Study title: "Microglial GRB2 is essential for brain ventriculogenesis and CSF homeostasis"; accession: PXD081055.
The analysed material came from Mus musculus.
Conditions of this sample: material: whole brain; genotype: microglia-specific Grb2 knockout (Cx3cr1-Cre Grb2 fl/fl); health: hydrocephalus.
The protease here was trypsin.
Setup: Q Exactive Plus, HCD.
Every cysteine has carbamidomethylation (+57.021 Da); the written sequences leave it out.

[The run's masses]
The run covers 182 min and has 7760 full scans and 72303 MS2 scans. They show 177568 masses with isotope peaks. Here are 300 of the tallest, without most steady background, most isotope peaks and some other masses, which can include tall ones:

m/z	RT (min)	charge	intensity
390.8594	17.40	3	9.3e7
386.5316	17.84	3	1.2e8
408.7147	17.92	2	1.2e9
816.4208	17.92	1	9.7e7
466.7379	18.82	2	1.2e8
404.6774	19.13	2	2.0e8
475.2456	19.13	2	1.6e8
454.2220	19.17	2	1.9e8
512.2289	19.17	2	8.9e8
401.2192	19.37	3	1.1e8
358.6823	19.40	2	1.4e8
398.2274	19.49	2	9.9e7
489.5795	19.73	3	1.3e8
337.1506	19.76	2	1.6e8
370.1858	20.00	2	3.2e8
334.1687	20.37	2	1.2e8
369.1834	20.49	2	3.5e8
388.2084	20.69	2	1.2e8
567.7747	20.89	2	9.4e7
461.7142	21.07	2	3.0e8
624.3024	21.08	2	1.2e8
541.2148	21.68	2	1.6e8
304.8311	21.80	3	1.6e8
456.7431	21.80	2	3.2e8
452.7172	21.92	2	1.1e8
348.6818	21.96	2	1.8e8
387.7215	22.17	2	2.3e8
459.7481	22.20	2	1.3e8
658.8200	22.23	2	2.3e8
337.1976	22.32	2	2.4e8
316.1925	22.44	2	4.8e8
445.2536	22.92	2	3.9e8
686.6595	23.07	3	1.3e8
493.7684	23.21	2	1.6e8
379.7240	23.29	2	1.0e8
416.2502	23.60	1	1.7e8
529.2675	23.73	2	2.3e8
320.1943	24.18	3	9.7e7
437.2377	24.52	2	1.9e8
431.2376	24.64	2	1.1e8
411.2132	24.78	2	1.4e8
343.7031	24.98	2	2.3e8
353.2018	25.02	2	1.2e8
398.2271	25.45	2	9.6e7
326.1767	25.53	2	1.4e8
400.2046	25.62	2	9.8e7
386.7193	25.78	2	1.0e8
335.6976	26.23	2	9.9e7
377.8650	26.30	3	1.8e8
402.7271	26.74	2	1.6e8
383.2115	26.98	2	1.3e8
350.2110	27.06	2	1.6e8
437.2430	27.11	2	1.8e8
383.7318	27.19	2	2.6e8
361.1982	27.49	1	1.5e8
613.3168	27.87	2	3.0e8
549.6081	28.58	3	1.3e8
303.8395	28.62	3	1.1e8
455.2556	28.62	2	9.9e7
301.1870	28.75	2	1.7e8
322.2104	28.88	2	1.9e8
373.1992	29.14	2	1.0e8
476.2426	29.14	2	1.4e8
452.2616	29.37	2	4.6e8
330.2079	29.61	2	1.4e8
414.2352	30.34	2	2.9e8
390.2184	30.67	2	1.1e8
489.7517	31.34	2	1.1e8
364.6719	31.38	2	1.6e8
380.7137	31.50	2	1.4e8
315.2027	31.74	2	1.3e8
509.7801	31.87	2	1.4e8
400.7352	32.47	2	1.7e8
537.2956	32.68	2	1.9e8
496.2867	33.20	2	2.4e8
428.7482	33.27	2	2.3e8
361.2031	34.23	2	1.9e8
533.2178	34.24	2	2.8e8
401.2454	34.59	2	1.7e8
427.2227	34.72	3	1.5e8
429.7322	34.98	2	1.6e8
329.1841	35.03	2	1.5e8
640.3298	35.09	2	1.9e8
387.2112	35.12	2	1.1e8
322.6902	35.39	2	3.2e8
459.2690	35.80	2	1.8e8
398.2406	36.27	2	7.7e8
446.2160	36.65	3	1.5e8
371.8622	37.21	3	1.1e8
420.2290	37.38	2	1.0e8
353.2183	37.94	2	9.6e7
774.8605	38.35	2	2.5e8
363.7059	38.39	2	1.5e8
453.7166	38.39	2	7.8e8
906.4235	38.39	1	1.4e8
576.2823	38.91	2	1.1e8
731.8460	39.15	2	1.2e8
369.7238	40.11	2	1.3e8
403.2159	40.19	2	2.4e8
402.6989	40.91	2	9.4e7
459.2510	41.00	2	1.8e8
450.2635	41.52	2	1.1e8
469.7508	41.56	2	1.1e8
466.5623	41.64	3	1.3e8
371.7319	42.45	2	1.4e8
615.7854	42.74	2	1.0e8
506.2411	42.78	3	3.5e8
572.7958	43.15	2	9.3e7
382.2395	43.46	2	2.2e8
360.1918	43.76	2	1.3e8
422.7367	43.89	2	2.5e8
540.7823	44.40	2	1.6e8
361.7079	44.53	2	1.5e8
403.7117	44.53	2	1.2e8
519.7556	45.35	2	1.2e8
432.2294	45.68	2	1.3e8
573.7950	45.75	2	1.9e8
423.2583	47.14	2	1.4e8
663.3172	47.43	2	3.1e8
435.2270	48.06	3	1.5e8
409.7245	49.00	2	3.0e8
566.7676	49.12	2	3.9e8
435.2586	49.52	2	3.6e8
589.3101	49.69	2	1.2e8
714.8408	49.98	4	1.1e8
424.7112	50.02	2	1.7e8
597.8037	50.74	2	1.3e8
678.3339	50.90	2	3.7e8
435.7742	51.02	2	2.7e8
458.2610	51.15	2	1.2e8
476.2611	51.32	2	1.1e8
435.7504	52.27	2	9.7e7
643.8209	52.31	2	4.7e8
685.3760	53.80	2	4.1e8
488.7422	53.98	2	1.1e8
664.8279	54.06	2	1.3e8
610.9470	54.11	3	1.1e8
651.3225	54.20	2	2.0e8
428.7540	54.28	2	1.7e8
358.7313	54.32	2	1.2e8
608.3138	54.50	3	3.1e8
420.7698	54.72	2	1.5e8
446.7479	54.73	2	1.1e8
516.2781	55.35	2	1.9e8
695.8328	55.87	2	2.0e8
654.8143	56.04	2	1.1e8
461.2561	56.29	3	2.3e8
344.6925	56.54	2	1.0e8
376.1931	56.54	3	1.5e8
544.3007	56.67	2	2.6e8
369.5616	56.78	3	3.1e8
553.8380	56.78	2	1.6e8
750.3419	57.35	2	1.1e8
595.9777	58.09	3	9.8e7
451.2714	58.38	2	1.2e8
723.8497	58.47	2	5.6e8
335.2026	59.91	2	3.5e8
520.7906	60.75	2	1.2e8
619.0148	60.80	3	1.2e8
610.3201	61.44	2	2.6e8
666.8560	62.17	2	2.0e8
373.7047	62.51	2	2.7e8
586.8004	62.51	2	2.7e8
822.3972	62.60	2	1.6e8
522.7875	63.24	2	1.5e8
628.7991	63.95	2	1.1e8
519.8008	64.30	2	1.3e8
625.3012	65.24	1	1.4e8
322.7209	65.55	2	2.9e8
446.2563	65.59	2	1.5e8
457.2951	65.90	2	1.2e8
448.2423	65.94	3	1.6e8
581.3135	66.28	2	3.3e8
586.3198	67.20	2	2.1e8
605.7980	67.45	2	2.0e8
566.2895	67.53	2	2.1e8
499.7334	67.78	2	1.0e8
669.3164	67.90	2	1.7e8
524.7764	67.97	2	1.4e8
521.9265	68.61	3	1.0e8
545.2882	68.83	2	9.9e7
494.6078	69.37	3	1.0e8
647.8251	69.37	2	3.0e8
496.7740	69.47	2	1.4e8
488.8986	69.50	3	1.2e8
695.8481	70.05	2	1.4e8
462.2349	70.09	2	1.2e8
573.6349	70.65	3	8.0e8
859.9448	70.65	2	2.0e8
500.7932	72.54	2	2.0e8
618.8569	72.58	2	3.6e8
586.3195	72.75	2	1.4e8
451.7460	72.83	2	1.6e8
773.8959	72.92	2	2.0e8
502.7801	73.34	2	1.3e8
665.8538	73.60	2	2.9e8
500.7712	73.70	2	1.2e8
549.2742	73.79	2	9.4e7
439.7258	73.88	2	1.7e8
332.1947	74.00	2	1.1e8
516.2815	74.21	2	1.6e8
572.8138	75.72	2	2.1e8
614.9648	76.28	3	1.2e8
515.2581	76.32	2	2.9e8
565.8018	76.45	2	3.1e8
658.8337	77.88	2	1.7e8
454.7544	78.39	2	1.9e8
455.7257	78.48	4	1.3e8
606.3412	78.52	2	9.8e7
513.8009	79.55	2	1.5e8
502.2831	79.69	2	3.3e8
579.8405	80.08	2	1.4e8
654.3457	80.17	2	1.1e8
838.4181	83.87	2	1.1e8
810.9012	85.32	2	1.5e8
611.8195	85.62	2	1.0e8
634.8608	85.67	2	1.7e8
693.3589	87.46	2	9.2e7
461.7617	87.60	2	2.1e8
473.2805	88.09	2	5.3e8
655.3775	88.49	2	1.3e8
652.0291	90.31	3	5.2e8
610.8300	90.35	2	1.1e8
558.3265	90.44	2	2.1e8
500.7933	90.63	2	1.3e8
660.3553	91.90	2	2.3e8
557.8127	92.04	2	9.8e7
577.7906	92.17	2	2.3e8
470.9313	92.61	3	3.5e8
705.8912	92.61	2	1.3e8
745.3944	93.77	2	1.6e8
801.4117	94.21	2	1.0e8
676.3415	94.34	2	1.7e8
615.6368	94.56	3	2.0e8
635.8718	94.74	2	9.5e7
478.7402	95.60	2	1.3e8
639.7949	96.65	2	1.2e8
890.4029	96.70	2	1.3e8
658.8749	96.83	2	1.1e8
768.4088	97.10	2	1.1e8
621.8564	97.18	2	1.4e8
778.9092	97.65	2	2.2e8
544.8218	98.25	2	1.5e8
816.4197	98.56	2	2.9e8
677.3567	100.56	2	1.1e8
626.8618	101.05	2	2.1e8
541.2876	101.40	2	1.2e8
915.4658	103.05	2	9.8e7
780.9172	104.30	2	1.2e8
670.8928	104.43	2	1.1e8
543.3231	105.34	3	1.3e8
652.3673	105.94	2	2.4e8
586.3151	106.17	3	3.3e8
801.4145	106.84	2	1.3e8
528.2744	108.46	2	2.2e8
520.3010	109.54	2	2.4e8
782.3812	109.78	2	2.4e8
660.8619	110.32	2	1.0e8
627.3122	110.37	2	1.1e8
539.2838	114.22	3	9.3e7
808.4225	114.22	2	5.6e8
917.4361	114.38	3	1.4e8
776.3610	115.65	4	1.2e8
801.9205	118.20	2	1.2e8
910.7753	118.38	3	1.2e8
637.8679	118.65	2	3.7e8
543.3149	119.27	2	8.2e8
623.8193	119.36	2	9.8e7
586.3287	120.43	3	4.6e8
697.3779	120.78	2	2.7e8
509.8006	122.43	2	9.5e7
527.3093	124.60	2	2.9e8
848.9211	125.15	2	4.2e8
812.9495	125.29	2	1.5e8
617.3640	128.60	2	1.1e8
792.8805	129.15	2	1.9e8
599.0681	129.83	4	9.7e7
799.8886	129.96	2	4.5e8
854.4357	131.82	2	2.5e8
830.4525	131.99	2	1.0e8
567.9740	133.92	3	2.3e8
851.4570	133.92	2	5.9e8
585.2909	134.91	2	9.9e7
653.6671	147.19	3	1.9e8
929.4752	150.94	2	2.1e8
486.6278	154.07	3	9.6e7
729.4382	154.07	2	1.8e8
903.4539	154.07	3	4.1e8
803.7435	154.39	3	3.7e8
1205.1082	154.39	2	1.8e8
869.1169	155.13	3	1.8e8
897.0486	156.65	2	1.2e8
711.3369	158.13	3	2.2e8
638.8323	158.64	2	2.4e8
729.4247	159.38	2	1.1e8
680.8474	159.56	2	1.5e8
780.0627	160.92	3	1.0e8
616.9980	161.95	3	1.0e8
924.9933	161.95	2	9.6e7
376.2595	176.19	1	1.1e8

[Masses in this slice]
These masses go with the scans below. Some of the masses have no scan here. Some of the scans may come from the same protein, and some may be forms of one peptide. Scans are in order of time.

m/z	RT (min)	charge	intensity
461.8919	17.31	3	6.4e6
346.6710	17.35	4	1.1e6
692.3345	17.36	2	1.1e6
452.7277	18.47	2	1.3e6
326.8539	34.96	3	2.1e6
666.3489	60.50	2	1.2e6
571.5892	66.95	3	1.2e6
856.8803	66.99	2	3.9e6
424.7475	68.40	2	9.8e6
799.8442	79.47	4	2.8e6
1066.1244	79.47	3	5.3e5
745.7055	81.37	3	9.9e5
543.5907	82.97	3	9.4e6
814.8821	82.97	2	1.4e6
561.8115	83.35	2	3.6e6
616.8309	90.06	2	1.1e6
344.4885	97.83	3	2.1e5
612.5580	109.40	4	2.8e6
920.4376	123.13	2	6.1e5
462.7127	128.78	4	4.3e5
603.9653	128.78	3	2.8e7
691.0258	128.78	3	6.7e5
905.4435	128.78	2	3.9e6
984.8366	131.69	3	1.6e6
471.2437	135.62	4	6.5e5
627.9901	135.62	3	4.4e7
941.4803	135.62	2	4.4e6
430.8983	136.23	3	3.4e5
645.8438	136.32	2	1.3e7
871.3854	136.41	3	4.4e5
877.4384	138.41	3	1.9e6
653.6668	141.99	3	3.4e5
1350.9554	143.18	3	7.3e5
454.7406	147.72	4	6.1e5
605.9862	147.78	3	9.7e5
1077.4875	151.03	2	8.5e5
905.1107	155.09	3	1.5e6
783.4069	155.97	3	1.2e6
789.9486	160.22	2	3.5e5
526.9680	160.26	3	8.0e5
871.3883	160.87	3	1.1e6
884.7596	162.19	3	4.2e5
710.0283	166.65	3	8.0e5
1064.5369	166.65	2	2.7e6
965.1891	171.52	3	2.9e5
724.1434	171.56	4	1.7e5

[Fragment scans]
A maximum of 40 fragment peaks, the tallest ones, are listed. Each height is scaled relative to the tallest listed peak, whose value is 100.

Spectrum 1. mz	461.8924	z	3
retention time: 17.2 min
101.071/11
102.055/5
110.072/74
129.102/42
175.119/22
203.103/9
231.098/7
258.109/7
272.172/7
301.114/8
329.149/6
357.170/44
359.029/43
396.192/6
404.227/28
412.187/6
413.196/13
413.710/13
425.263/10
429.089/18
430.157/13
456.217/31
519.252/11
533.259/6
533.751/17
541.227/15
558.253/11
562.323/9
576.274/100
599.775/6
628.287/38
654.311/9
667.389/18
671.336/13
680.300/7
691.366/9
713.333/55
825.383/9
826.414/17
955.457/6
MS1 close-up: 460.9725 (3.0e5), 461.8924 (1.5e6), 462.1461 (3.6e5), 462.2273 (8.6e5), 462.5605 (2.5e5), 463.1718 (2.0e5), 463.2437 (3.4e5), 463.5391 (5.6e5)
Matched peaks:
101.071: immonium Q
102.055: immonium E
110.072: immonium H
175.119: y(1)
258.109: int. QE
301.114: int. GDQ
357.170: y(6)++
396.192: b(7)-NH3++
404.227: y(3)
412.187: b(4)-NH3
413.710: y(7)++
430.157: int. GDQE
456.217: precursor-NH3+++
519.252: y(4)
533.259: y(9)-H2O++
533.751: y(9)-NH3++
541.227: b(5)-NH3
558.253: b(5)
576.274: y(5)
599.775: y(10)++
628.287: y(11)++
654.311: b(6)-NH3
671.336: b(6)
713.333: y(6)
826.414: y(7)
955.457: y(8)
Candidate peptides:
#1 KGDQELHGDQTR - 99%

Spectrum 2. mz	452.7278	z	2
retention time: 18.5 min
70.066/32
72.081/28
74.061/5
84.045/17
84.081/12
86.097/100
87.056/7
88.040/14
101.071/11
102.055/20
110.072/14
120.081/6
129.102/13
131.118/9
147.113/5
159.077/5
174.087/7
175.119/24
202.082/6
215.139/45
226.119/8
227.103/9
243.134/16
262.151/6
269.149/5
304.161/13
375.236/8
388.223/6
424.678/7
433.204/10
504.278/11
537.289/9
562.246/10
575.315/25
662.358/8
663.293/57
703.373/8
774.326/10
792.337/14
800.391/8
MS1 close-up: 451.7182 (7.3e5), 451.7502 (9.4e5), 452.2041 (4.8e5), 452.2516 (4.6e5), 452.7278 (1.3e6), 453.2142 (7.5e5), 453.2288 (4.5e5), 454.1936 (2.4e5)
Matched peaks:
84.045: immonium E-H2O
86.097: immonium L/I
87.056: a(1)
101.071: immonium Q
102.055: immonium E
174.087: a(2)
175.119: y(1)
202.082: b(2)
262.151: y(2)
375.236: y(3)
504.278: y(4)
575.315: y(5)
703.373: y(6)
Candidate peptides:
#1 NSQAEISR - 99%
Likely also present: LETEEER [z=2] - b(2) 243.134, y(2) 304.161, y(3) 433.204, y(4) 562.246, y(5) 663.293, y(6) 792.337

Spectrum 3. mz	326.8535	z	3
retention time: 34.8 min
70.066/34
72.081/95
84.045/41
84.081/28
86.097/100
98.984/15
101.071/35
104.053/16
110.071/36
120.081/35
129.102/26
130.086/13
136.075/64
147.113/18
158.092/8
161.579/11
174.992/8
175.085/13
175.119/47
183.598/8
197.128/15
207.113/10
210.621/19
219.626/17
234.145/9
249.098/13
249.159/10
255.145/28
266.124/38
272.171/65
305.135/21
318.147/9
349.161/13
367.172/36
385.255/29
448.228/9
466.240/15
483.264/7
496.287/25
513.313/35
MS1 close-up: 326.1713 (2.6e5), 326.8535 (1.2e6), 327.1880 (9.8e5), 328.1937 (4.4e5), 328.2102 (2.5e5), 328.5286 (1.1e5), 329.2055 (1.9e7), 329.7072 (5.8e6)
Matched peaks:
70.066: immonium P
72.081: immonium V
84.045: immonium Q-NH3
86.097: immonium L/I
101.071: immonium Q
110.071: immonium H
158.092: y(1)-NH3
175.085: b(3)-H2O++
175.119: y(1)
249.098: b(2)-NH3
255.145: y(2)-NH3
266.124: b(2)
272.171: y(2)
349.161: b(3)-H2O
367.172: b(3)
385.255: y(3)
448.228: b(4)-H2O
466.240: b(4)
496.287: y(4)-NH3
513.313: y(4)
Candidate peptides:
#1 HQTVQLPR - 99%

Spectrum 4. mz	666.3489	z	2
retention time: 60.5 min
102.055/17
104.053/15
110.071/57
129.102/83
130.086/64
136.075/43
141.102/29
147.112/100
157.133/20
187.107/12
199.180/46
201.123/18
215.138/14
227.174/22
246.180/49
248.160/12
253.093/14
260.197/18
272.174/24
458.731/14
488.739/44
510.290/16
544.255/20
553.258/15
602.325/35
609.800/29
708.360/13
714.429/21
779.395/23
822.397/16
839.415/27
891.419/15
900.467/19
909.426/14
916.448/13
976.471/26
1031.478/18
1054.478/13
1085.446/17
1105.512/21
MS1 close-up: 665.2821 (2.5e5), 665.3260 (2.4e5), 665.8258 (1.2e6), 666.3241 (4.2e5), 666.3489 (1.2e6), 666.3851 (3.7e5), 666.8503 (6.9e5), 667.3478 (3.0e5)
Matched peaks:
102.055: immonium E
110.071: immonium H
129.102: y(1)-H2O
130.086: y(1)-NH3
136.075: immonium Y
147.112: y(1)
187.107: int. VS
199.180: a(2)
227.174: b(2)
253.093: int. HD
260.197: y(2)
488.739: y(8)++
510.290: y(4)
544.255: y(9)-H2O++
553.258: y(9)++
609.800: y(10)++
822.397: b(7)
839.415: y(7)
891.419: b(8)-H2O
909.426: b(8)
976.471: y(8)
1054.478: b(9)-H2O
1105.512: y(9)
Candidate peptides:
#1 ILEHDDVSYLK - 99%

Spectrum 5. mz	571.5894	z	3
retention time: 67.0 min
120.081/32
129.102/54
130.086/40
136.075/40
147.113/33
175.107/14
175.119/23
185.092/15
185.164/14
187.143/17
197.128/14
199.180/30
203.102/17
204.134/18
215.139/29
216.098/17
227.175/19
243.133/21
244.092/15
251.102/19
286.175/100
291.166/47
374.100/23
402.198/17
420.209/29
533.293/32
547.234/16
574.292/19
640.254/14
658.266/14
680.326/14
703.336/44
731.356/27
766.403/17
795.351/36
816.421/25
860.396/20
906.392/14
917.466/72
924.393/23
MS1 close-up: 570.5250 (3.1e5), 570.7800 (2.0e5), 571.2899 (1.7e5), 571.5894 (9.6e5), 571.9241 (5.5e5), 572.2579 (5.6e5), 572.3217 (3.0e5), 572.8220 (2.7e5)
Matched peaks:
129.102: y(1)-H2O
130.086: y(1)-NH3
147.113: y(1)
175.107: a(2)
185.092: b(2)-H2O
203.102: b(2)
204.134: y(2)
291.166: y(3)
402.198: y(4)-H2O
420.209: y(4)
533.293: y(5)
547.234: b(5)
658.266: b(6)-H2O
680.326: y(6)
731.356: y(7)-CH4SO
795.351: y(7)
860.396: y(8)-CH4SO
906.392: y(8)-H2O
924.393: y(8)
Candidate peptides:
#1 TTTNEELEDM(+15.99)LESGK - 99%

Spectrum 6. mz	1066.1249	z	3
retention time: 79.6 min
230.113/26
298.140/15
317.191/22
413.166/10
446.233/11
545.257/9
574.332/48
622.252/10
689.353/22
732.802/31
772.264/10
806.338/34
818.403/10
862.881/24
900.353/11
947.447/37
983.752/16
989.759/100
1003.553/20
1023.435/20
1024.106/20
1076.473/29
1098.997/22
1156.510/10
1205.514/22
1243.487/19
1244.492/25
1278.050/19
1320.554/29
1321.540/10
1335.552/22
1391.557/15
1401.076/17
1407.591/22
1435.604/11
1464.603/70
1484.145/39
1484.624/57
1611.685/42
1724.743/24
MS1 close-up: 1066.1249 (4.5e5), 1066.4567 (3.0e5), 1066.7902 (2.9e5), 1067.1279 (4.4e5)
Matched peaks:
230.113: b(3)
298.140: int. PAE
317.191: y(3)
413.166: int. PAED
446.233: y(4)
574.332: y(5)
689.353: y(6)
732.802: y(13)++
806.338: y(14)++
818.403: y(7)
862.881: y(15)++
947.447: y(8)
1023.435: y(27)+++
1076.473: y(9)
1205.514: y(10)
1244.492: b(12)
1278.050: y(22)++
1320.554: y(11)
1335.552: y(23)++
1391.557: y(24)-NH3++
1407.591: y(12)
1435.604: y(25)++
1464.603: y(13)
1484.145: y(26)++
1611.685: y(14)
1724.743: y(15)
Candidate peptides:
#1 GATPAEDDEDKDIDLFGSDEEEEDKEAAR - 99%

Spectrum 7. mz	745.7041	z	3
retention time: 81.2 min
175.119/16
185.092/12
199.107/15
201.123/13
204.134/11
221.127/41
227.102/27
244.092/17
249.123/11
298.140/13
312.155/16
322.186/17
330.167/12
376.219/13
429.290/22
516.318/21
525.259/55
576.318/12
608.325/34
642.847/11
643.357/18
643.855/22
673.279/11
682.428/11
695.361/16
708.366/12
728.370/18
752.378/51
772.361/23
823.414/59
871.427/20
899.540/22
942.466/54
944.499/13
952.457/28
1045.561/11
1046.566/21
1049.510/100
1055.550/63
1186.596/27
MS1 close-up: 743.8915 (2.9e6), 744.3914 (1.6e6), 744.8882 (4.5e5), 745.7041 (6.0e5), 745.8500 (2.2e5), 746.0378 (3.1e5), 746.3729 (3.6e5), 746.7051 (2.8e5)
Matched peaks:
175.119: y(1)
185.092: int. SP
199.107: int. PE-CO
221.127: a(2)
227.102: int. PE
249.123: b(2)
298.140: int. PEA
525.259: y(10)++
608.325: y(5)
695.361: y(6)
752.378: y(7)
772.361: b(7)
823.414: y(8)
871.427: b(8)
942.466: b(9)
952.457: y(9)
1049.510: y(10)
1055.550: b(10)
1186.596: b(11)
Candidate peptides:
#1 TFTGEHVVALMPEAGSPQHAR - 99%

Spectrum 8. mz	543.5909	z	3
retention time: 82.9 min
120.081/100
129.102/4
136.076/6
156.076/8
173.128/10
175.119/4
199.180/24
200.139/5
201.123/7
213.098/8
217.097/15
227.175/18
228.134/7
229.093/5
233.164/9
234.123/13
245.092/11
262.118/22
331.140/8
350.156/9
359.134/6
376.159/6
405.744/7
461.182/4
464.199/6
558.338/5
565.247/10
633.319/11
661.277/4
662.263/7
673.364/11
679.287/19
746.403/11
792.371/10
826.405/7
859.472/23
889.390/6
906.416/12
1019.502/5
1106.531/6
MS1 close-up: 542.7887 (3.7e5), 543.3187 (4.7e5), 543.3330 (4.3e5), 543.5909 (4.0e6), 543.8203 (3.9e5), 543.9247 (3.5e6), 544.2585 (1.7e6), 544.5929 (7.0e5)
Matched peaks:
120.081: immonium F
156.076: y(1)
173.128: int. SL-CO
200.139: int. LN-CO
201.123: int. SL
213.098: y(2)
228.134: int. LN
229.093: int. NN
234.123: a(2)
245.092: b(2)-NH3
262.118: b(2)
331.140: y(6)-H2O++
350.156: y(3)
359.134: b(3)-NH3
376.159: b(3)
464.199: y(4)
565.247: y(5)
661.277: y(6)-H2O
662.263: y(6)-NH3
679.287: y(6)
792.371: y(7)
889.390: y(8)-NH3
906.416: y(8)
1019.502: y(9)
1106.531: y(10)
Candidate peptides:
#1 FNNFSLNLNTNHGH - 99%

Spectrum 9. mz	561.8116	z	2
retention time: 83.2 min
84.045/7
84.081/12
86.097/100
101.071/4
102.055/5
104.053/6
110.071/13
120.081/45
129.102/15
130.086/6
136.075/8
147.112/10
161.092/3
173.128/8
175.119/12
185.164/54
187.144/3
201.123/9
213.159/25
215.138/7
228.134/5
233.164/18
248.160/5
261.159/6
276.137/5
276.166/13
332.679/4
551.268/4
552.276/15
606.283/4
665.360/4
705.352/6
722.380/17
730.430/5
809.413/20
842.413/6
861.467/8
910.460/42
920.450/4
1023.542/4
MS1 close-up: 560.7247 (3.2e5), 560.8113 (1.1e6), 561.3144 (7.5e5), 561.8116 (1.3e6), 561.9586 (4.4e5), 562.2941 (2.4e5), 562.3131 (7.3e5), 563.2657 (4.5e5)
Matched peaks:
84.045: immonium E-H2O
86.097: immonium L/I
102.055: immonium E
120.081: immonium F
175.119: y(1)
185.164: a(2)
187.144: int. LT-CO
213.159: b(2)
215.138: int. LT
233.164: int. IF-CO
261.159: int. IF
276.166: y(2)
552.276: y(4)
665.360: y(5)
705.352: y(6)-NH3
722.380: y(6)
809.413: y(7)
910.460: y(8)
1023.542: y(9)
Candidate peptides:
#1 VLTSGIFETR - 99%

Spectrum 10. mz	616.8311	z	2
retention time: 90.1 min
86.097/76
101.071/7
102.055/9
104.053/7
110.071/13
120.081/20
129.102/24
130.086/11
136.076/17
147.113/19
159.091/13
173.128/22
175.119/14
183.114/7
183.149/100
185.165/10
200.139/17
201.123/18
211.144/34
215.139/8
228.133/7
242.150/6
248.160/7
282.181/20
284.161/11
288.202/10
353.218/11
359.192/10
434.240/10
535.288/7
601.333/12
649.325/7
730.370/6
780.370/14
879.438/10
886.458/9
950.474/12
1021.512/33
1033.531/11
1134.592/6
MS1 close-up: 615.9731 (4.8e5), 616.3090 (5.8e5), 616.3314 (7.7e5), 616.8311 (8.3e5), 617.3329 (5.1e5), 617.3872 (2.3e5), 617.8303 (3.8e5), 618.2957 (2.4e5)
Matched peaks:
86.097: immonium L/I
104.053: immonium M
129.102: y(1)-H2O
130.086: y(1)-NH3
147.113: y(1)
159.091: immonium W
183.149: a(2)
211.144: b(2)
242.150: int. AAV
248.160: y(2)
282.181: b(3)
353.218: b(4)
434.240: y(3)
535.288: y(4)
649.325: y(5)
780.370: y(6)
879.438: y(7)
950.474: y(8)
1021.512: y(9)
1134.592: y(10)
Candidate peptides:
#1 PIAAVMNTWTK isolated at M+1 - 90%

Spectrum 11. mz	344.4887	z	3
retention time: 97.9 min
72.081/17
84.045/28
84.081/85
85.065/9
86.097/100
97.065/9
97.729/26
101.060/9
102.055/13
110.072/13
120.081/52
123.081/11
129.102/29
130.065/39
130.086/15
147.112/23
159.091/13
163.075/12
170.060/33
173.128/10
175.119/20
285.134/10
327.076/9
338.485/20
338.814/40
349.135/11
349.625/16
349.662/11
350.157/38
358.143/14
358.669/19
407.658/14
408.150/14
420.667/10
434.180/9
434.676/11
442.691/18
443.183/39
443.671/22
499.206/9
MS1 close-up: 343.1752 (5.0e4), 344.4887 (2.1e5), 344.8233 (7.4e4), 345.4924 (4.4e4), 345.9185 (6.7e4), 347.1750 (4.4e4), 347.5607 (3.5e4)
Matched peaks: nothing assigned
Candidate peptides: unknown

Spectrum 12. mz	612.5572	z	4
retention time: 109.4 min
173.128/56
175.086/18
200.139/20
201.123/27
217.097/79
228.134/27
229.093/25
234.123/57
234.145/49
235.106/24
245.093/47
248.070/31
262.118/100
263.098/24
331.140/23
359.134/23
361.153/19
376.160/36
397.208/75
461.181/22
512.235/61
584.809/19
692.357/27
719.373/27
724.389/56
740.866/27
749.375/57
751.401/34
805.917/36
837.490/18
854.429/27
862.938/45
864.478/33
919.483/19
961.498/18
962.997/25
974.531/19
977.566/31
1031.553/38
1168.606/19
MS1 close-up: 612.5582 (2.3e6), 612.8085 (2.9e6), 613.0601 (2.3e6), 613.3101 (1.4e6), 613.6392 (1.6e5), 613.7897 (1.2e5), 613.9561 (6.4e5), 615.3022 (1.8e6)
Against scan 8, the neutral mass is about 818.45 Da heavier. Shared peaks include scan 8's b(2) and b(3). Shifted by that mass: that scan's y(1) to 974.531 (y(8) here), y(2) to 1031.553 (y(9) here), y(3) to 1168.606 (y(10) here).
Matched peaks:
173.128: int. SL-CO
200.139: int. LN-CO
201.123: int. SL
217.097: int. FS-H2O
228.134: int. LN
229.093: int. NN
234.123: a(2)
234.145: y(2)
235.106: int. FS
245.093: b(2)-NH3
262.118: b(2)
359.134: b(3)-NH3
376.160: b(3)
397.208: y(3)
512.235: y(4)
584.809: y(10)++
692.357: y(12)++
724.389: y(6)
740.866: y(13)-NH3++
749.375: y(13)++
805.917: y(14)++
854.429: y(15)-NH3++
862.938: y(15)++
919.483: y(16)++
962.997: y(17)++
974.531: y(8)
1031.553: y(9)
1168.606: y(10)
Candidate peptides:
#1 FNNFSLNLNTNHGHILVDYSK - 99%

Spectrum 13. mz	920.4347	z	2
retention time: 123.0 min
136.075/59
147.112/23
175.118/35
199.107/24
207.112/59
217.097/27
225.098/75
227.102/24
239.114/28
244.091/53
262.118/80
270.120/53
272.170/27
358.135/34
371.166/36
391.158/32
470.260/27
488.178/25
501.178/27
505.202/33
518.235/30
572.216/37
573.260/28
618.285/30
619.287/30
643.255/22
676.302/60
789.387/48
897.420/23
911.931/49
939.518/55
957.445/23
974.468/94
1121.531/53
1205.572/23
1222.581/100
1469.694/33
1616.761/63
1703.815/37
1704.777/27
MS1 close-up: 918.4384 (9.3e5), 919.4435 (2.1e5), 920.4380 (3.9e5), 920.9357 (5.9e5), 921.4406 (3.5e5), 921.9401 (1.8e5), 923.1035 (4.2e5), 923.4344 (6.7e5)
Matched peaks:
239.114: int. TH
244.091: int. NE
262.118: b(2)
270.120: y(2)
358.135: int. NEN
371.166: y(3)
391.158: b(3)
488.178: b(4)-NH3
505.202: b(4)
518.235: y(4)
618.285: b(5)
619.287: y(5)
676.302: y(6)
789.387: y(7)
911.931: precursor-NH3++
957.445: y(9)-NH3
974.468: y(9)
1121.531: y(10)
1222.581: y(11)
1469.694: b(13)
Candidate peptides:
#1 FNENITFGQLGTFTHN - 99%

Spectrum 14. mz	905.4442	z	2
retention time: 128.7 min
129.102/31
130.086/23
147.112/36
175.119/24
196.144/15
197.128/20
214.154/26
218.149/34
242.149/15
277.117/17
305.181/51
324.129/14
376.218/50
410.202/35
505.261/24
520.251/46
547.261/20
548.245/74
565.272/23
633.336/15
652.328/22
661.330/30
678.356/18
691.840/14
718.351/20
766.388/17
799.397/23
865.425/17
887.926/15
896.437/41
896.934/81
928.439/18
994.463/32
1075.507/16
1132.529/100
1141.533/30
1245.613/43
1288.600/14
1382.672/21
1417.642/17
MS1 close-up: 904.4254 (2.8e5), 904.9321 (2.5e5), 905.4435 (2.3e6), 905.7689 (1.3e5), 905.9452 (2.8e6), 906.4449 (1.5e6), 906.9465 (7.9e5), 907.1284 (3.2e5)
Matched peaks:
129.102: y(1)-H2O
130.086: y(1)-NH3
147.112: y(1)
214.154: a(2)
218.149: y(2)
242.149: b(2)
277.117: int. FE
305.181: y(3)
324.129: int. ADH
376.218: y(4)
410.202: b(4)-H2O
505.261: y(5)
547.261: b(5)-H2O
548.245: b(5)-NH3
565.272: b(5)
652.328: y(6)
661.330: b(6)-NH3
678.356: b(6)
691.840: y(12)++
718.351: b(7)-NH3
799.397: y(7)
865.425: b(8)-NH3
896.437: precursor-H2O++
896.934: precursor-NH3++
928.439: y(8)
994.463: b(9)-NH3
1075.507: y(9)
1132.529: y(10)
1141.533: b(10)-NH3
1245.613: y(11)
1288.600: b(11)-NH3
1382.672: y(12)
1417.642: b(12)-NH3
Candidate peptides:
#1 QLADHLGFEFFEASAK - 99%

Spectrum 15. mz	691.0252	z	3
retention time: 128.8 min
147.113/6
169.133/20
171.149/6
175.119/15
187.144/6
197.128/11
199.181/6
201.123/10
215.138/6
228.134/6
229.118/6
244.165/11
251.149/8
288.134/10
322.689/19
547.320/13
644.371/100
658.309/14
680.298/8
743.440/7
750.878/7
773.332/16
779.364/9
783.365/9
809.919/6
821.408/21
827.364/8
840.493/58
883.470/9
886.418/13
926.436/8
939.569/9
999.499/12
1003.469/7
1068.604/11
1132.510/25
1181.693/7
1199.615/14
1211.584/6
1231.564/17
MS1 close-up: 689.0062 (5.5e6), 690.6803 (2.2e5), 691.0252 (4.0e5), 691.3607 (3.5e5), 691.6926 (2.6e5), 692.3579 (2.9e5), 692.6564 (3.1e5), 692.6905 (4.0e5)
Matched peaks:
169.133: int. VP-CO
175.119: y(1)
187.144: int. LT-CO
197.128: int. VP
201.123: int. EV-CO
215.138: int. LT
229.118: int. EV
251.149: int. HL
288.134: b(3)-H2O
322.689: y(6)++
547.320: y(5)
644.371: y(6)
743.440: y(7)
809.919: y(15)++
840.493: y(8)
883.470: y(16)++
939.569: y(9)
1003.469: b(9)
1068.604: y(10)
1132.510: b(10)
1181.693: y(11)
1231.564: b(11)
Candidate peptides:
#1 ASFFGENHLEVPVPSALTR - 99%

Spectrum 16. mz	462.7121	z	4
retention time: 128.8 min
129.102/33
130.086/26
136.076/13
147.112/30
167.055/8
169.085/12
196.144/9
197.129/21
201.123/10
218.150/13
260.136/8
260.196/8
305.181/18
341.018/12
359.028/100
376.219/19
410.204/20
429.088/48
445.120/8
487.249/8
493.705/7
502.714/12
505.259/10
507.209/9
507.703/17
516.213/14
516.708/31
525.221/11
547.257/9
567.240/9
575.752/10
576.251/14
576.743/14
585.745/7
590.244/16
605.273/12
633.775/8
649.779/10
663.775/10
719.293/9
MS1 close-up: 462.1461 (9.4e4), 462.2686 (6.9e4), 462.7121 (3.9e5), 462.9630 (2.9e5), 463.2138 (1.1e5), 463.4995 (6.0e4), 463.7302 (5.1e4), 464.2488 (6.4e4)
Matched peaks:
129.102: y(1)-H2O
130.086: y(1)-NH3
147.112: y(1)
201.123: y(2)-NH3
218.150: y(2)
305.181: y(3)
376.219: y(4)
410.204: b(4)-H2O
487.249: y(5)-H2O
505.259: y(5)
516.213: b(9)-H2O++
516.708: b(9)-NH3++
525.221: b(9)++
547.257: b(5)-H2O
576.743: y(10)-H2O++
585.745: y(10)++
590.244: b(10)-NH3++
633.775: y(11)-NH3++
663.775: b(11)-NH3++
Candidate peptides:
#1 QLADHLGFEFFEASAK + a calcium ion in place of two protons (+37.947 Da) (site open) - 40%

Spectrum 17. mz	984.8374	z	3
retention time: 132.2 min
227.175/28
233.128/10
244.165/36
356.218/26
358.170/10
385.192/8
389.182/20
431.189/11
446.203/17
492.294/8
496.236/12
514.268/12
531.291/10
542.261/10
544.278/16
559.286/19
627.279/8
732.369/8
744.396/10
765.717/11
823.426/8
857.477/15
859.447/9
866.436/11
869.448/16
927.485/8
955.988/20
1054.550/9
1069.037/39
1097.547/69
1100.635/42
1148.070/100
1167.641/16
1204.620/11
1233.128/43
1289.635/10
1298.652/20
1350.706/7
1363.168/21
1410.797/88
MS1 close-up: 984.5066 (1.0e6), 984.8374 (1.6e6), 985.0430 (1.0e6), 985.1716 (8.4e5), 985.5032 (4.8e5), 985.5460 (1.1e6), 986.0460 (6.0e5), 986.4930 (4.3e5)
Matched peaks: nothing assigned
Candidate peptides: no peptide assigned
Several fragments fit a peptide of similar m/z: IGPYQPNVPVGIDYVIPK [z=2] - y(2) 244.165, b(5) 559.286, b(8) 869.448, y(10) 1100.635, b(13) 1350.706, y(13) 1410.797

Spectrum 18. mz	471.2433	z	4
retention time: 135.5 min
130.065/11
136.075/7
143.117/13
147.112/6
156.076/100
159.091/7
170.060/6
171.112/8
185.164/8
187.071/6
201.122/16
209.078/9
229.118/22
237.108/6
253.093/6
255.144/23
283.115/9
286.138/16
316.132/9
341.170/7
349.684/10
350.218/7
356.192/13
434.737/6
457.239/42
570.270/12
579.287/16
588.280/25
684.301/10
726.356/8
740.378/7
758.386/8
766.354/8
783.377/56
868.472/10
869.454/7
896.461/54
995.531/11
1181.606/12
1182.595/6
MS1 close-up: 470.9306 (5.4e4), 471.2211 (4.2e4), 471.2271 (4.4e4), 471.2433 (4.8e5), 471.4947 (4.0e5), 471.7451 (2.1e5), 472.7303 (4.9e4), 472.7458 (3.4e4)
Matched peaks:
143.117: int. GI-CO
156.076: y(1)
171.112: int. GI
185.164: a(2)
187.071: int. EG
201.122: int. TV
229.118: int. VE
253.093: int. HD
255.144: y(2)
286.138: int. VEG
350.218: b(3)
356.192: y(3)
457.239: y(4)
570.270: y(5)-H2O
579.287: b(5)
588.280: y(5)
726.356: b(6)
740.378: y(7)-H2O
758.386: y(7)
766.354: b(7)-NH3
783.377: b(7)
896.461: b(8)
995.531: b(9)
Candidate peptides:
#1 VIHDNFGIVEGLMTTVH - 99%

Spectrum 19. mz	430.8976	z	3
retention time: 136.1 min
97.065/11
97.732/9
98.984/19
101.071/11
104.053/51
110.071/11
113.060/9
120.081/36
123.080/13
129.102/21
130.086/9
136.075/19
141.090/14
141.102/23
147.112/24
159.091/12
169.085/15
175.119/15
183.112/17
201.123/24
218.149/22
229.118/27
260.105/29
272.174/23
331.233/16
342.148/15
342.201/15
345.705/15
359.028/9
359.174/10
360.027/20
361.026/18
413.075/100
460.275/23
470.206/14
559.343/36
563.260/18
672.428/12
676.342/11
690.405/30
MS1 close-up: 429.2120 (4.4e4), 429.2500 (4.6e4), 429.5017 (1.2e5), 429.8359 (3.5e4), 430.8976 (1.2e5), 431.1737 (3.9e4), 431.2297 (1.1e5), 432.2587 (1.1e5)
Matched peaks:
101.071: immonium Q
104.053: immonium M
129.102: y(1)-H2O
130.086: y(1)-NH3
147.112: y(1)
201.123: a(2)
218.149: y(2)
229.118: b(2)
331.233: y(3)
342.148: b(3)-H2O
342.201: int. LVE
359.174: int. VMQ
460.275: y(4)
470.206: b(4)-H2O
559.343: y(5)
672.428: y(6)
Candidate peptides:
#1 EVMQMLVELAK - 99%

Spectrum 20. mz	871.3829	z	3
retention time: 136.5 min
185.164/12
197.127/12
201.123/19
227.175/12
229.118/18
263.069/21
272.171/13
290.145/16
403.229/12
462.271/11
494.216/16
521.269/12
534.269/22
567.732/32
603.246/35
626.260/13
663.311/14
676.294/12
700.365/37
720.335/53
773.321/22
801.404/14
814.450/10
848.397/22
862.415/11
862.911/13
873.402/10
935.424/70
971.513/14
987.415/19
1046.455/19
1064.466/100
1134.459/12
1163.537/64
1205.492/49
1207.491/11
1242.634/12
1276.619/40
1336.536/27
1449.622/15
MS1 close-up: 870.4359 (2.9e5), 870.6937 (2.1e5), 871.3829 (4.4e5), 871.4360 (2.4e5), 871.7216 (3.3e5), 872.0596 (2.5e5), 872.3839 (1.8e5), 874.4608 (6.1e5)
Matched peaks:
201.123: int. VE-CO
229.118: int. VE
263.069: int. DM(+15.99)
290.145: y(2)
403.229: y(3)
494.216: b(8)++
534.269: y(4)
567.732: b(9)++
603.246: b(10)++
626.260: b(5)
663.311: y(5)
720.335: y(6)
773.321: b(6)
848.397: y(7)
935.424: y(8)
987.415: b(8)
1046.455: y(9)-H2O
1064.466: y(9)
1134.459: b(9)
1163.537: y(10)
1205.492: b(10)
1276.619: y(11)
1336.536: b(11)
1449.622: b(12)
Candidate peptides:
#1 ELHDMFVDM(+15.99)AMLVESQGEMIDR - 90%

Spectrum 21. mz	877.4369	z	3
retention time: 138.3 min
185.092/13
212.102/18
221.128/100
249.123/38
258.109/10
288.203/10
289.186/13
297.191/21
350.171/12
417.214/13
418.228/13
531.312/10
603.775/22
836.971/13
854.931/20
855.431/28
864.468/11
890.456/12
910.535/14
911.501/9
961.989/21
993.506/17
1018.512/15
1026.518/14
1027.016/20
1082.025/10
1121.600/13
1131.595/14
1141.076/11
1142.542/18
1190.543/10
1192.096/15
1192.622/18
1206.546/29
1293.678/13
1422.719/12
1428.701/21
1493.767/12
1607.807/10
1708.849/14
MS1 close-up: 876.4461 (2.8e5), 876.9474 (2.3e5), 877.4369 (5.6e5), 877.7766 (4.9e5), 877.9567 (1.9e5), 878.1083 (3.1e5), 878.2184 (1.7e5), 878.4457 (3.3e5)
Matched peaks:
221.128: a(2)
249.123: b(2)
258.109: int. QE
289.186: y(3)
350.171: b(3)
418.228: y(4)
531.312: y(5)
854.931: y(15)++
855.431: y(15)++ iso1
864.468: y(7)
961.989: y(17)++
993.506: y(8)
1026.518: y(18)++
1027.016: y(18)++ iso1
1082.025: y(19)-NH3++
1121.600: y(9)
1141.076: y(20)++
1192.622: y(10)
1293.678: y(11)
1422.719: y(12)
1493.767: y(13)
1607.807: y(14)
1708.849: y(15)
Candidate peptides:
#1 TFTTQETITNAETAKEWFLEAAK - 99%

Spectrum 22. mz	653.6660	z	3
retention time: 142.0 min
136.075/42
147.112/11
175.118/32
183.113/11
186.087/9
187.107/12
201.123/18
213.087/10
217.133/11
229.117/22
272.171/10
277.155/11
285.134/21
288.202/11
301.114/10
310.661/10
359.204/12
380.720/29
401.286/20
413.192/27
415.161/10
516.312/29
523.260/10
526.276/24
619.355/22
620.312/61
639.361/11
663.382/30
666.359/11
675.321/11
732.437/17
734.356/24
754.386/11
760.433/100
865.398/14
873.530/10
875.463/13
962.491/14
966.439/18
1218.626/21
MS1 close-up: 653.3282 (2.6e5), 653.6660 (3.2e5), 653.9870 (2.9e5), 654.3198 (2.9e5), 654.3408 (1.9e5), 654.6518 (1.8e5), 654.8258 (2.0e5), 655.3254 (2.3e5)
Matched peaks:
175.118: y(1)
201.123: a(2)
229.117: b(2)
272.171: y(2)
301.114: int. DGQ
359.204: y(3)
619.355: y(5)
666.359: y(11)++
732.437: y(6)
1218.626: y(10)
Candidate peptides:
#1 LDVDGQIDSFHLFLSPR - 90%
Likely also present: FHQLLDDESDPFDILR [z=3] - b(2) 285.134, y(2) 288.202, y(3) 401.286, b(3) 413.192, y(4) 516.312, b(4) 526.276, b(5) 639.361, y(5) 663.382, b(6) 754.386, y(6) 760.433, y(7) 875.463, y(8) 962.491

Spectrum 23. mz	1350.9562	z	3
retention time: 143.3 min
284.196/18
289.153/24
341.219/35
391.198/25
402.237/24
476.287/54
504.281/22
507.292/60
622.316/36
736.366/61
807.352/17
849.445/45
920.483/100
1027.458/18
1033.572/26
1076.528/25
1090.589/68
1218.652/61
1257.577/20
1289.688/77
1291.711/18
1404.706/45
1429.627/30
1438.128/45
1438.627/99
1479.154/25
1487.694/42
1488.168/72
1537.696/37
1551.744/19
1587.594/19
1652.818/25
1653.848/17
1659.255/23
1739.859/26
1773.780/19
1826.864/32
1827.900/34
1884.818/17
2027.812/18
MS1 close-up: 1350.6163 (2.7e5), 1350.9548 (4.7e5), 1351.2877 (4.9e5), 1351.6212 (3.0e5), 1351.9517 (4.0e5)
Matched peaks:
284.196: b(3)
341.219: b(4)
476.287: a(5)
504.281: b(5)
507.292: y(4)
622.316: y(5)
736.366: y(6)
849.445: y(7)
920.483: y(8)
1033.572: y(9)
1076.528: b(10)
1090.589: y(10)
1218.652: y(12)
1257.577: y(24)++
1289.688: y(13)
1404.706: y(14)
1429.627: y(27)-H2O++
1438.627: y(27)++
1479.154: y(28)-H2O++
1488.168: y(28)++
1537.696: b(14)
1652.818: y(16)
1659.255: y(31)++
1739.859: y(17)
1826.864: y(18)
Candidate peptides:
#1 GILGYTEDQVVSCDFNSN(+0.98)SHSSTFDAGAGIALNDNFVK - 35%
#2 GILGYTEDQVVSCDFN(+0.98)SNSHSSTFDAGAGIALNDNFVK - 30%
#3 GILGYTEDQVVSCDFNSNSHSSTFDAGAGIALNDNFVK isolated at M+1 - 20%

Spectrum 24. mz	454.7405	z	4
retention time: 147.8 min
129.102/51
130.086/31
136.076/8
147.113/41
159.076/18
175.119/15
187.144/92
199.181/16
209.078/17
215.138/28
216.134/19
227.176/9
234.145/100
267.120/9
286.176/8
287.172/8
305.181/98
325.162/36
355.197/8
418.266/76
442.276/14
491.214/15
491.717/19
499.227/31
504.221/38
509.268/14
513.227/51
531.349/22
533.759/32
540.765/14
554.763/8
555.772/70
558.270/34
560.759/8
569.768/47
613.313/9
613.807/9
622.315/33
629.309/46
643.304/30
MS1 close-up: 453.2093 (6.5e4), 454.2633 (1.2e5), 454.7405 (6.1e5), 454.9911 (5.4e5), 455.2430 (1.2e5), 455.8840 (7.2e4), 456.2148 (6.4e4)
Matched peaks:
129.102: y(1)-H2O
130.086: y(1)-NH3
147.113: y(1)
159.076: int. AS
187.144: a(2)
199.181: int. II-CO
215.138: b(2)
216.134: y(2)-H2O
227.176: int. II
234.145: y(2)
286.176: b(3)
287.172: y(3)-H2O
305.181: y(3)
355.197: b(4)-H2O
418.266: y(4)
531.349: y(5)
613.313: y(11)-H2O++
613.807: y(11)-NH3++
622.315: y(11)++
Candidate peptides:
#1 TLASLSPETSLFIIASK with a calcium ion in place of two protons (+37.947 Da) (unlocalised) - 90%

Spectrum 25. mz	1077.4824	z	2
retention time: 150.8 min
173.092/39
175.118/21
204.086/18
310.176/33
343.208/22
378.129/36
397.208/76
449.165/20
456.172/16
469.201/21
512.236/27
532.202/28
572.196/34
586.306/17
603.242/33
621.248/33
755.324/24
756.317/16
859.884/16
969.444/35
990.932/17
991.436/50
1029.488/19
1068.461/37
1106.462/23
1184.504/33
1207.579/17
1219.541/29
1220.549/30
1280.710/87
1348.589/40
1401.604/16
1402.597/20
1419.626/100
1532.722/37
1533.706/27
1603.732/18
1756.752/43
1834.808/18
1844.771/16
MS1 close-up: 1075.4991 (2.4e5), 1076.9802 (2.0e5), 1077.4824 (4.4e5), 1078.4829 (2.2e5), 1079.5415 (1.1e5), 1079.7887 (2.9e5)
Matched peaks: nothing assigned
Candidate peptides: unassigned

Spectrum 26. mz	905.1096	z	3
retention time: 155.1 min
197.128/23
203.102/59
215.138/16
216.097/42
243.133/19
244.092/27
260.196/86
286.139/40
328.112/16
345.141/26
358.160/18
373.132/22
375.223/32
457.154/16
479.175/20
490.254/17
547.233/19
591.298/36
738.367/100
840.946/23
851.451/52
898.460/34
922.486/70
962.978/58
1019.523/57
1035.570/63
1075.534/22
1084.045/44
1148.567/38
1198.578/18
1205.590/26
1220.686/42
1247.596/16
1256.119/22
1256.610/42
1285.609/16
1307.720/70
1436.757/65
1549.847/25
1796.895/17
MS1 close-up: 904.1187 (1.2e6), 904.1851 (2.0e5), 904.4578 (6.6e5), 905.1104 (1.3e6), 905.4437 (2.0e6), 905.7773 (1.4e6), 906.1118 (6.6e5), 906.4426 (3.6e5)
Matched peaks:
203.102: b(2)
215.138: int. EL-CO
216.097: int. TN
243.133: int. EL
244.092: int. NE
260.196: y(2)
286.139: b(3)-H2O
345.141: int. TNE
358.160: int. LED
373.132: int. NEE
375.223: y(3)
479.175: int. FTDD
490.254: y(4)
547.233: b(5)
591.298: y(5)
738.367: y(6)
840.946: y(15)++
851.451: y(7)
898.460: y(16)++
922.486: y(8)
962.978: y(17)++
1019.523: y(18)++
1035.570: y(9)
1075.534: y(19)-NH3++
1084.045: y(19)++
1148.567: y(20)++
1205.590: y(21)++
1220.686: y(11)
1247.596: y(22)-NH3++
1256.119: y(22)++
1256.610: y(22)++ iso1
1307.720: y(12)
1436.757: y(13)
1549.847: y(14)
Candidate peptides:
#1 TTTNEELEDMLESGKLAIFTDDIK - 99%

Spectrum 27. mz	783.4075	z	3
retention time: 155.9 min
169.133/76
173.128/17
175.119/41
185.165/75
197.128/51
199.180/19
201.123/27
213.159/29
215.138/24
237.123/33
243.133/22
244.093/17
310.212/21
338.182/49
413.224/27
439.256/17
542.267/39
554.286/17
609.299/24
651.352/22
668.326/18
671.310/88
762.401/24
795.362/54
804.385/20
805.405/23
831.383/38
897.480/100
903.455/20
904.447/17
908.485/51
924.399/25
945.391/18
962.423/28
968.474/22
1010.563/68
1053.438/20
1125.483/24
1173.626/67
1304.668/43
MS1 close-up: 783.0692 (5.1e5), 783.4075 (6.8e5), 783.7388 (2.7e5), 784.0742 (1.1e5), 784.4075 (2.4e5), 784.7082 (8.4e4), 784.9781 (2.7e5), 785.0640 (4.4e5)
Matched peaks:
169.133: int. PV-CO
175.119: y(1)
185.165: a(2)
197.128: int. PV
213.159: b(2)
215.138: int. LE-CO
243.133: int. LE
310.212: b(3)
413.224: y(3)
439.256: int. PVLE
542.267: y(4)
668.326: int. PVLEDN
671.310: y(5)
897.480: y(7)
1010.563: y(8)
1173.626: y(9)
1304.668: y(10)
Candidate peptides:
#1 VIPVLEDNYMYLIIEEHTR isolated at M+1 - 98%

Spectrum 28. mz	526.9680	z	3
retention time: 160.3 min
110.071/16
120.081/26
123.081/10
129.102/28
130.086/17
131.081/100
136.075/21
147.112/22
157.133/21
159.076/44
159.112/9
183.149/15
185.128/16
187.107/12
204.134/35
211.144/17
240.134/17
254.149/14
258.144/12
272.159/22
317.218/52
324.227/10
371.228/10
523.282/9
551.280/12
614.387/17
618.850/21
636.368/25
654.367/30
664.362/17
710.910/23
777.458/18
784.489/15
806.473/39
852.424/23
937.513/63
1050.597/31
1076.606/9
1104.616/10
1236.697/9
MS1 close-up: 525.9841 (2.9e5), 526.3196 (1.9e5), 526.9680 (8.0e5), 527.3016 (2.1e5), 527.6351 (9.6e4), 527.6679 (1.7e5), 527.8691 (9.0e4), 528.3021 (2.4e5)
Matched peaks:
129.102: y(1)-H2O
130.086: y(1)-NH3
147.112: y(1)
159.112: y(3)++
187.107: y(2)-NH3
204.134: y(2)
254.149: b(3)-H2O
272.159: b(3)
317.218: y(3)
371.228: b(7)++
654.367: y(11)++
937.513: y(8)
1050.597: y(9)
Candidate peptides:
#1 TVARTIVLQEIIGK plus a calcium ion in place of two protons (+37.947 Da), site not determined - 90%

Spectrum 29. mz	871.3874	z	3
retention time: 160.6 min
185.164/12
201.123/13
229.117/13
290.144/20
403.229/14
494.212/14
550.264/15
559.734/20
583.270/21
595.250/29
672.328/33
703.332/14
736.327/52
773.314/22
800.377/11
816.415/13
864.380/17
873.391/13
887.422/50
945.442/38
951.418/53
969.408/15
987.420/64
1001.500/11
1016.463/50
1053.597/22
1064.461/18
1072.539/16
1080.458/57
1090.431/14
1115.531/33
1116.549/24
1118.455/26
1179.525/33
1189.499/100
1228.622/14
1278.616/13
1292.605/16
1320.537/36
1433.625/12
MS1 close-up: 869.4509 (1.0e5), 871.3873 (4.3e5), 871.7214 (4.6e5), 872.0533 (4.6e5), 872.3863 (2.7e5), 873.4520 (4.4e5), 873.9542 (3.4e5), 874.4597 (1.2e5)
The same precursor as scan 20, but 24 min later. A modification may sit on another residue here, which would move the fragments between the two sites. Recurring here: scan 20's b(8), b(8)++, y(2) and y(3).
Matched peaks:
201.123: int. VE-CO
229.117: int. VE
290.144: y(2)
403.229: y(3)
494.212: b(8)++
550.264: y(4)
559.734: b(9)++
595.250: b(10)++
672.328: y(6)-CH4SO
703.332: y(12)-H2O++
736.327: y(6)
864.380: y(7)
887.422: y(8)-CH4SO
951.418: y(8)
969.408: b(8)-H2O
987.420: b(8)
1016.463: y(9)-CH4SO
1080.458: y(9)
1115.531: y(10)-CH4SO
1118.455: b(9)
1179.525: y(10)
1189.499: b(10)
1292.605: y(11)
1320.537: b(11)
1433.625: b(12)
Candidate peptides:
#1 ELHDMFVDMAMLVESQGEM(+15.99)IDR - 99%

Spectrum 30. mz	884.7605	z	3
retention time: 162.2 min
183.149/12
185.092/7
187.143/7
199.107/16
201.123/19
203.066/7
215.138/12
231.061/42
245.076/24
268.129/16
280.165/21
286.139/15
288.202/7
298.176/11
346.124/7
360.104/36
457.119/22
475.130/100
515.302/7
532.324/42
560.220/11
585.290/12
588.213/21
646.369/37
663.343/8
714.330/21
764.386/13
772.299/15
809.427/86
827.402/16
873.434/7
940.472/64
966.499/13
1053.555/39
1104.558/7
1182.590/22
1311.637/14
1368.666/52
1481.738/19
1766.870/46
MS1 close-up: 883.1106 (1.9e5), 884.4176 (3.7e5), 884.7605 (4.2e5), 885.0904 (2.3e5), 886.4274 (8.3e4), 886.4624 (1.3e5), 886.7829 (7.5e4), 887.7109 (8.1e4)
Matched peaks:
185.092: int. PS
187.143: int. TL-CO
199.107: int. PT
201.123: int. TV
203.066: a(2)
215.138: int. TL
231.061: b(2)
245.076: int. DE
268.129: int. PST-H2O
280.165: int. PTV-H2O
286.139: int. PST
288.202: y(2)
298.176: int. PTV
360.104: b(3)
457.119: b(4)-H2O
475.130: b(4)
515.302: y(4)-NH3
532.324: y(4)
560.220: a(5)
585.290: int. PSTLGE
588.213: b(5)
646.369: y(5)
809.427: y(6)
940.472: y(7)
1053.555: y(8)
1182.590: y(9)
1311.637: y(10)
1368.666: y(11)
1481.738: y(12)
1766.870: y(15)
Candidate peptides:
#1 DDEDIPTVPSTLGEELMYNPFLR isolated at M+1 - 99%

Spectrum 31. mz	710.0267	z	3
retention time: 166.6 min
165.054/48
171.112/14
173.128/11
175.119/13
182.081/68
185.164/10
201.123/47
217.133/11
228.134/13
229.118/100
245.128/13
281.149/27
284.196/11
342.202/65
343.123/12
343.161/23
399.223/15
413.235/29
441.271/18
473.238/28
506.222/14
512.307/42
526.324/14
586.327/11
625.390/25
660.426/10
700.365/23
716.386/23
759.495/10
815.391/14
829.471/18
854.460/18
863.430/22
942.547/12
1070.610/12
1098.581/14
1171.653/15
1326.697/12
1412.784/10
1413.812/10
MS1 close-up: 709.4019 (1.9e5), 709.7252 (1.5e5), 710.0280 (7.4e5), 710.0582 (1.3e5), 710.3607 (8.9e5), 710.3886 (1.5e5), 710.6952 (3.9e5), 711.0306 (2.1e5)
Matched peaks:
171.112: int. VA
182.081: y(1)
201.123: a(2)
217.133: int. PF-CO
228.134: int. IN
229.118: b(2)
245.128: int. PF
281.149: y(2)
284.196: int. IVA
342.202: b(3)
343.161: int. IND
413.235: int. EIVA
441.271: b(4)
473.238: int. DPFI
506.222: int. DLNY
512.307: b(5)
625.390: b(6)
700.365: int. PFIDLN
854.460: b(8)
1098.581: b(10)
1326.697: b(12)
Candidate peptides:
#1 VEIVAINDPFIDLNYMVY - 99%

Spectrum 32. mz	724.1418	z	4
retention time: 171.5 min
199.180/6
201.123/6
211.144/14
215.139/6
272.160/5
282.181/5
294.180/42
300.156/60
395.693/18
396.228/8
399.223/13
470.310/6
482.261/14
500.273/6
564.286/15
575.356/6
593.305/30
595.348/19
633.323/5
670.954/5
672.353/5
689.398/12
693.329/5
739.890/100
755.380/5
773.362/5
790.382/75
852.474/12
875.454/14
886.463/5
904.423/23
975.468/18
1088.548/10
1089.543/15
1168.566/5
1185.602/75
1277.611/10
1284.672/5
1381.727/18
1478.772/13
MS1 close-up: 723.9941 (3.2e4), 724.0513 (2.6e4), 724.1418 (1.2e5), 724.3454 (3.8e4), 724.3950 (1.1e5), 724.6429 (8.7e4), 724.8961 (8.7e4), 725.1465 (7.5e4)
Matched peaks:
201.123: int. VT
211.144: int. IP
215.139: int. TI
272.160: a(3)
282.181: int. PLA
294.180: int. PPV
300.156: b(3)
395.693: y(6)++
399.223: b(4)
482.261: b(5)-H2O
500.273: b(5)
564.286: y(4)
575.356: int. PPVPLA
593.305: y(10)++
595.348: b(6)-H2O
693.329: y(5)
739.890: y(13)++
773.362: y(6)-NH3
790.382: y(6)
852.474: b(9)-H2O
904.423: y(7)
975.468: y(8)
1088.548: b(11)
1168.566: y(10)-NH3
1185.602: y(10)
1284.672: y(11)
1381.727: y(12)
1478.772: y(13)
Candidate peptides:
#1 DAIVTIVSAMSTIIPPVPLANPENQFR - 99%

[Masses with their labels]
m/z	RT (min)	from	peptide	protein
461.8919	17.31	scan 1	KGDQELHGDQTR	Cadm3
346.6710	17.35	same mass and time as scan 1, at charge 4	KGDQELHGDQTR	Cadm3
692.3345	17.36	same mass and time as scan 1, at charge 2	KGDQELHGDQTR	Cadm3
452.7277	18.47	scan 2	NSQAEISR	Rps6ka5
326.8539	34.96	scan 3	HQTVQLPR	Ptbp2
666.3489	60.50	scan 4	ILEHDDVSYLK	Gdap1l1
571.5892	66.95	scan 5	TTTNEELEDM(+15.99)LESGK	Stx1b
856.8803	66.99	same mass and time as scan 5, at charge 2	TTTNEELEDM(+15.99)LESGK	Stx1b
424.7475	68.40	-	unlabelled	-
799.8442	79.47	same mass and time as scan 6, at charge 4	GATPAEDDEDKDIDLFGSDEEEEDKEAAR	Eef1d
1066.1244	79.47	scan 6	GATPAEDDEDKDIDLFGSDEEEEDKEAAR	Eef1d
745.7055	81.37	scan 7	TFTGEHVVALMPEAGSPQHAR	Gdap1l1
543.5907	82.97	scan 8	FNNFSLNLNTNHGH	Gpi
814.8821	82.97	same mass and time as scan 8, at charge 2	FNNFSLNLNTNHGH	Gpi
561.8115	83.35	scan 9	VLTSGIFETR	Gnal
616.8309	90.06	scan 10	PIAAVMNTWTK isolated at M+1	-
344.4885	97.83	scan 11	unlabelled	-
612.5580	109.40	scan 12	FNNFSLNLNTNHGHILVDYSK	Gpi
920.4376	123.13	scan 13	FNENITFGQLGTFTHN	Kiaa0513
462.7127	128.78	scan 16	QLADHLGFEFFEASAK and a calcium ion in place of two protons (+37.947 Da), position not fixed by the fragments (only a guess)	Rab3a, if the peptide is right
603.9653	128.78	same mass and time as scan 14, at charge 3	QLADHLGFEFFEASAK	Rab3a
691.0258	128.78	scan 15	ASFFGENHLEVPVPSALTR	Cspg4
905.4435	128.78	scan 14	QLADHLGFEFFEASAK	Rab3a
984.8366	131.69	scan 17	unlabelled	-
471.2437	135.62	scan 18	VIHDNFGIVEGLMTTVH	Gapdh
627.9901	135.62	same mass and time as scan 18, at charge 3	VIHDNFGIVEGLMTTVH	Gapdh
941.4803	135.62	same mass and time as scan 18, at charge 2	VIHDNFGIVEGLMTTVH	Gapdh
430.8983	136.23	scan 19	EVMQMLVELAK	Gpi
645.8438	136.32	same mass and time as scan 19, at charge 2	EVMQMLVELAK	Gpi
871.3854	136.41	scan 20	ELHDMFVDM(+15.99)AMLVESQGEMIDR	Stx1b
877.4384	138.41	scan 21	TFTTQETITNAETAKEWFLEAAK	Gpi
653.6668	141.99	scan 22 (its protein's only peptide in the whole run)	LDVDGQIDSFHLFLSPR	Atg2b (rests on one peptide)
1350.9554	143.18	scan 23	GILGYTEDQVVSCDFNSN(+0.98)SHSSTFDAGAGIALNDNFVK (modification uncertain)	Gapdh
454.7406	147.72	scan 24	TLASLSPETSLFIIASK plus a calcium ion in place of two protons (+37.947 Da), site not determined	Gpi
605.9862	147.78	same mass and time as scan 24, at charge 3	TLASLSPETSLFIIASK + a calcium ion in place of two protons (+37.947 Da) (site open)	Gpi
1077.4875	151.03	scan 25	unlabelled	-
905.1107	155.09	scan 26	TTTNEELEDMLESGKLAIFTDDIK	Stx1b
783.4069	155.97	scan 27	VIPVLEDNYMYLIIEEHTR isolated at M+1	Haghl
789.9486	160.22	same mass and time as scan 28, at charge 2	TVARTIVLQEIIGK and a calcium ion in place of two protons (+37.947 Da), position not fixed by the fragments	Acvr1b
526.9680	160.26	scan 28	TVARTIVLQEIIGK and a calcium ion in place of two protons (+37.947 Da), position not fixed by the fragments	Acvr1b
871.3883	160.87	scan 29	ELHDMFVDMAMLVESQGEM(+15.99)IDR	Stx1b
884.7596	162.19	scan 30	DDEDIPTVPSTLGEELMYNPFLR isolated at M+1	Haghl
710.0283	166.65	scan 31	VEIVAINDPFIDLNYMVY	Gapdh
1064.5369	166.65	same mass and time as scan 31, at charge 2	VEIVAINDPFIDLNYMVY	Gapdh
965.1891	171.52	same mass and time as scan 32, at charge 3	DAIVTIVSAMSTIIPPVPLANPENQFR	Gnal
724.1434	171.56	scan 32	DAIVTIVSAMSTIIPPVPLANPENQFR	Gnal

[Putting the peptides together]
- Scans 4 and 7: 2 peptides of Ganglioside-induced differentiation-associated protein 1-like 1 (Gdap1l1, Q8VE33). These scans cover residues 124-144 and 221-231 of its 370 residues.
- Scans 5, 20, 26 and 29: 3 peptides of Syntaxin-1B (Stx1b, P61264). These scans cover residues 158-181 and 210-231 of its 288 residues.
- Scans 8, 12, 19, 21 and 24: 5 peptides of Glucose-6-phosphate isomerase (Gpi, P06745). These scans cover residues 37-57, 63-73 and 195-234 of its 558 residues.
- Scans 9 and 32: 2 peptides of Guanine nucleotide-binding protein G(olf) subunit alpha (Gnal, Q8CGK7). These scans cover residues 88-114 and 189-198 of its 381 residues.
- Scans 18, 23 and 31: 3 peptides of Glyceraldehyde-3-phosphate dehydrogenase (Gapdh, P16858). These scans cover residues 26-43, 161-177 and 270-307 of its 333 residues.
- Scans 27 and 30: 2 peptides of Hydroxyacylglutathione hydrolase-like protein (Haghl, Q9DB32). These scans cover residues 5-23 and 204-226 of its 283 residues.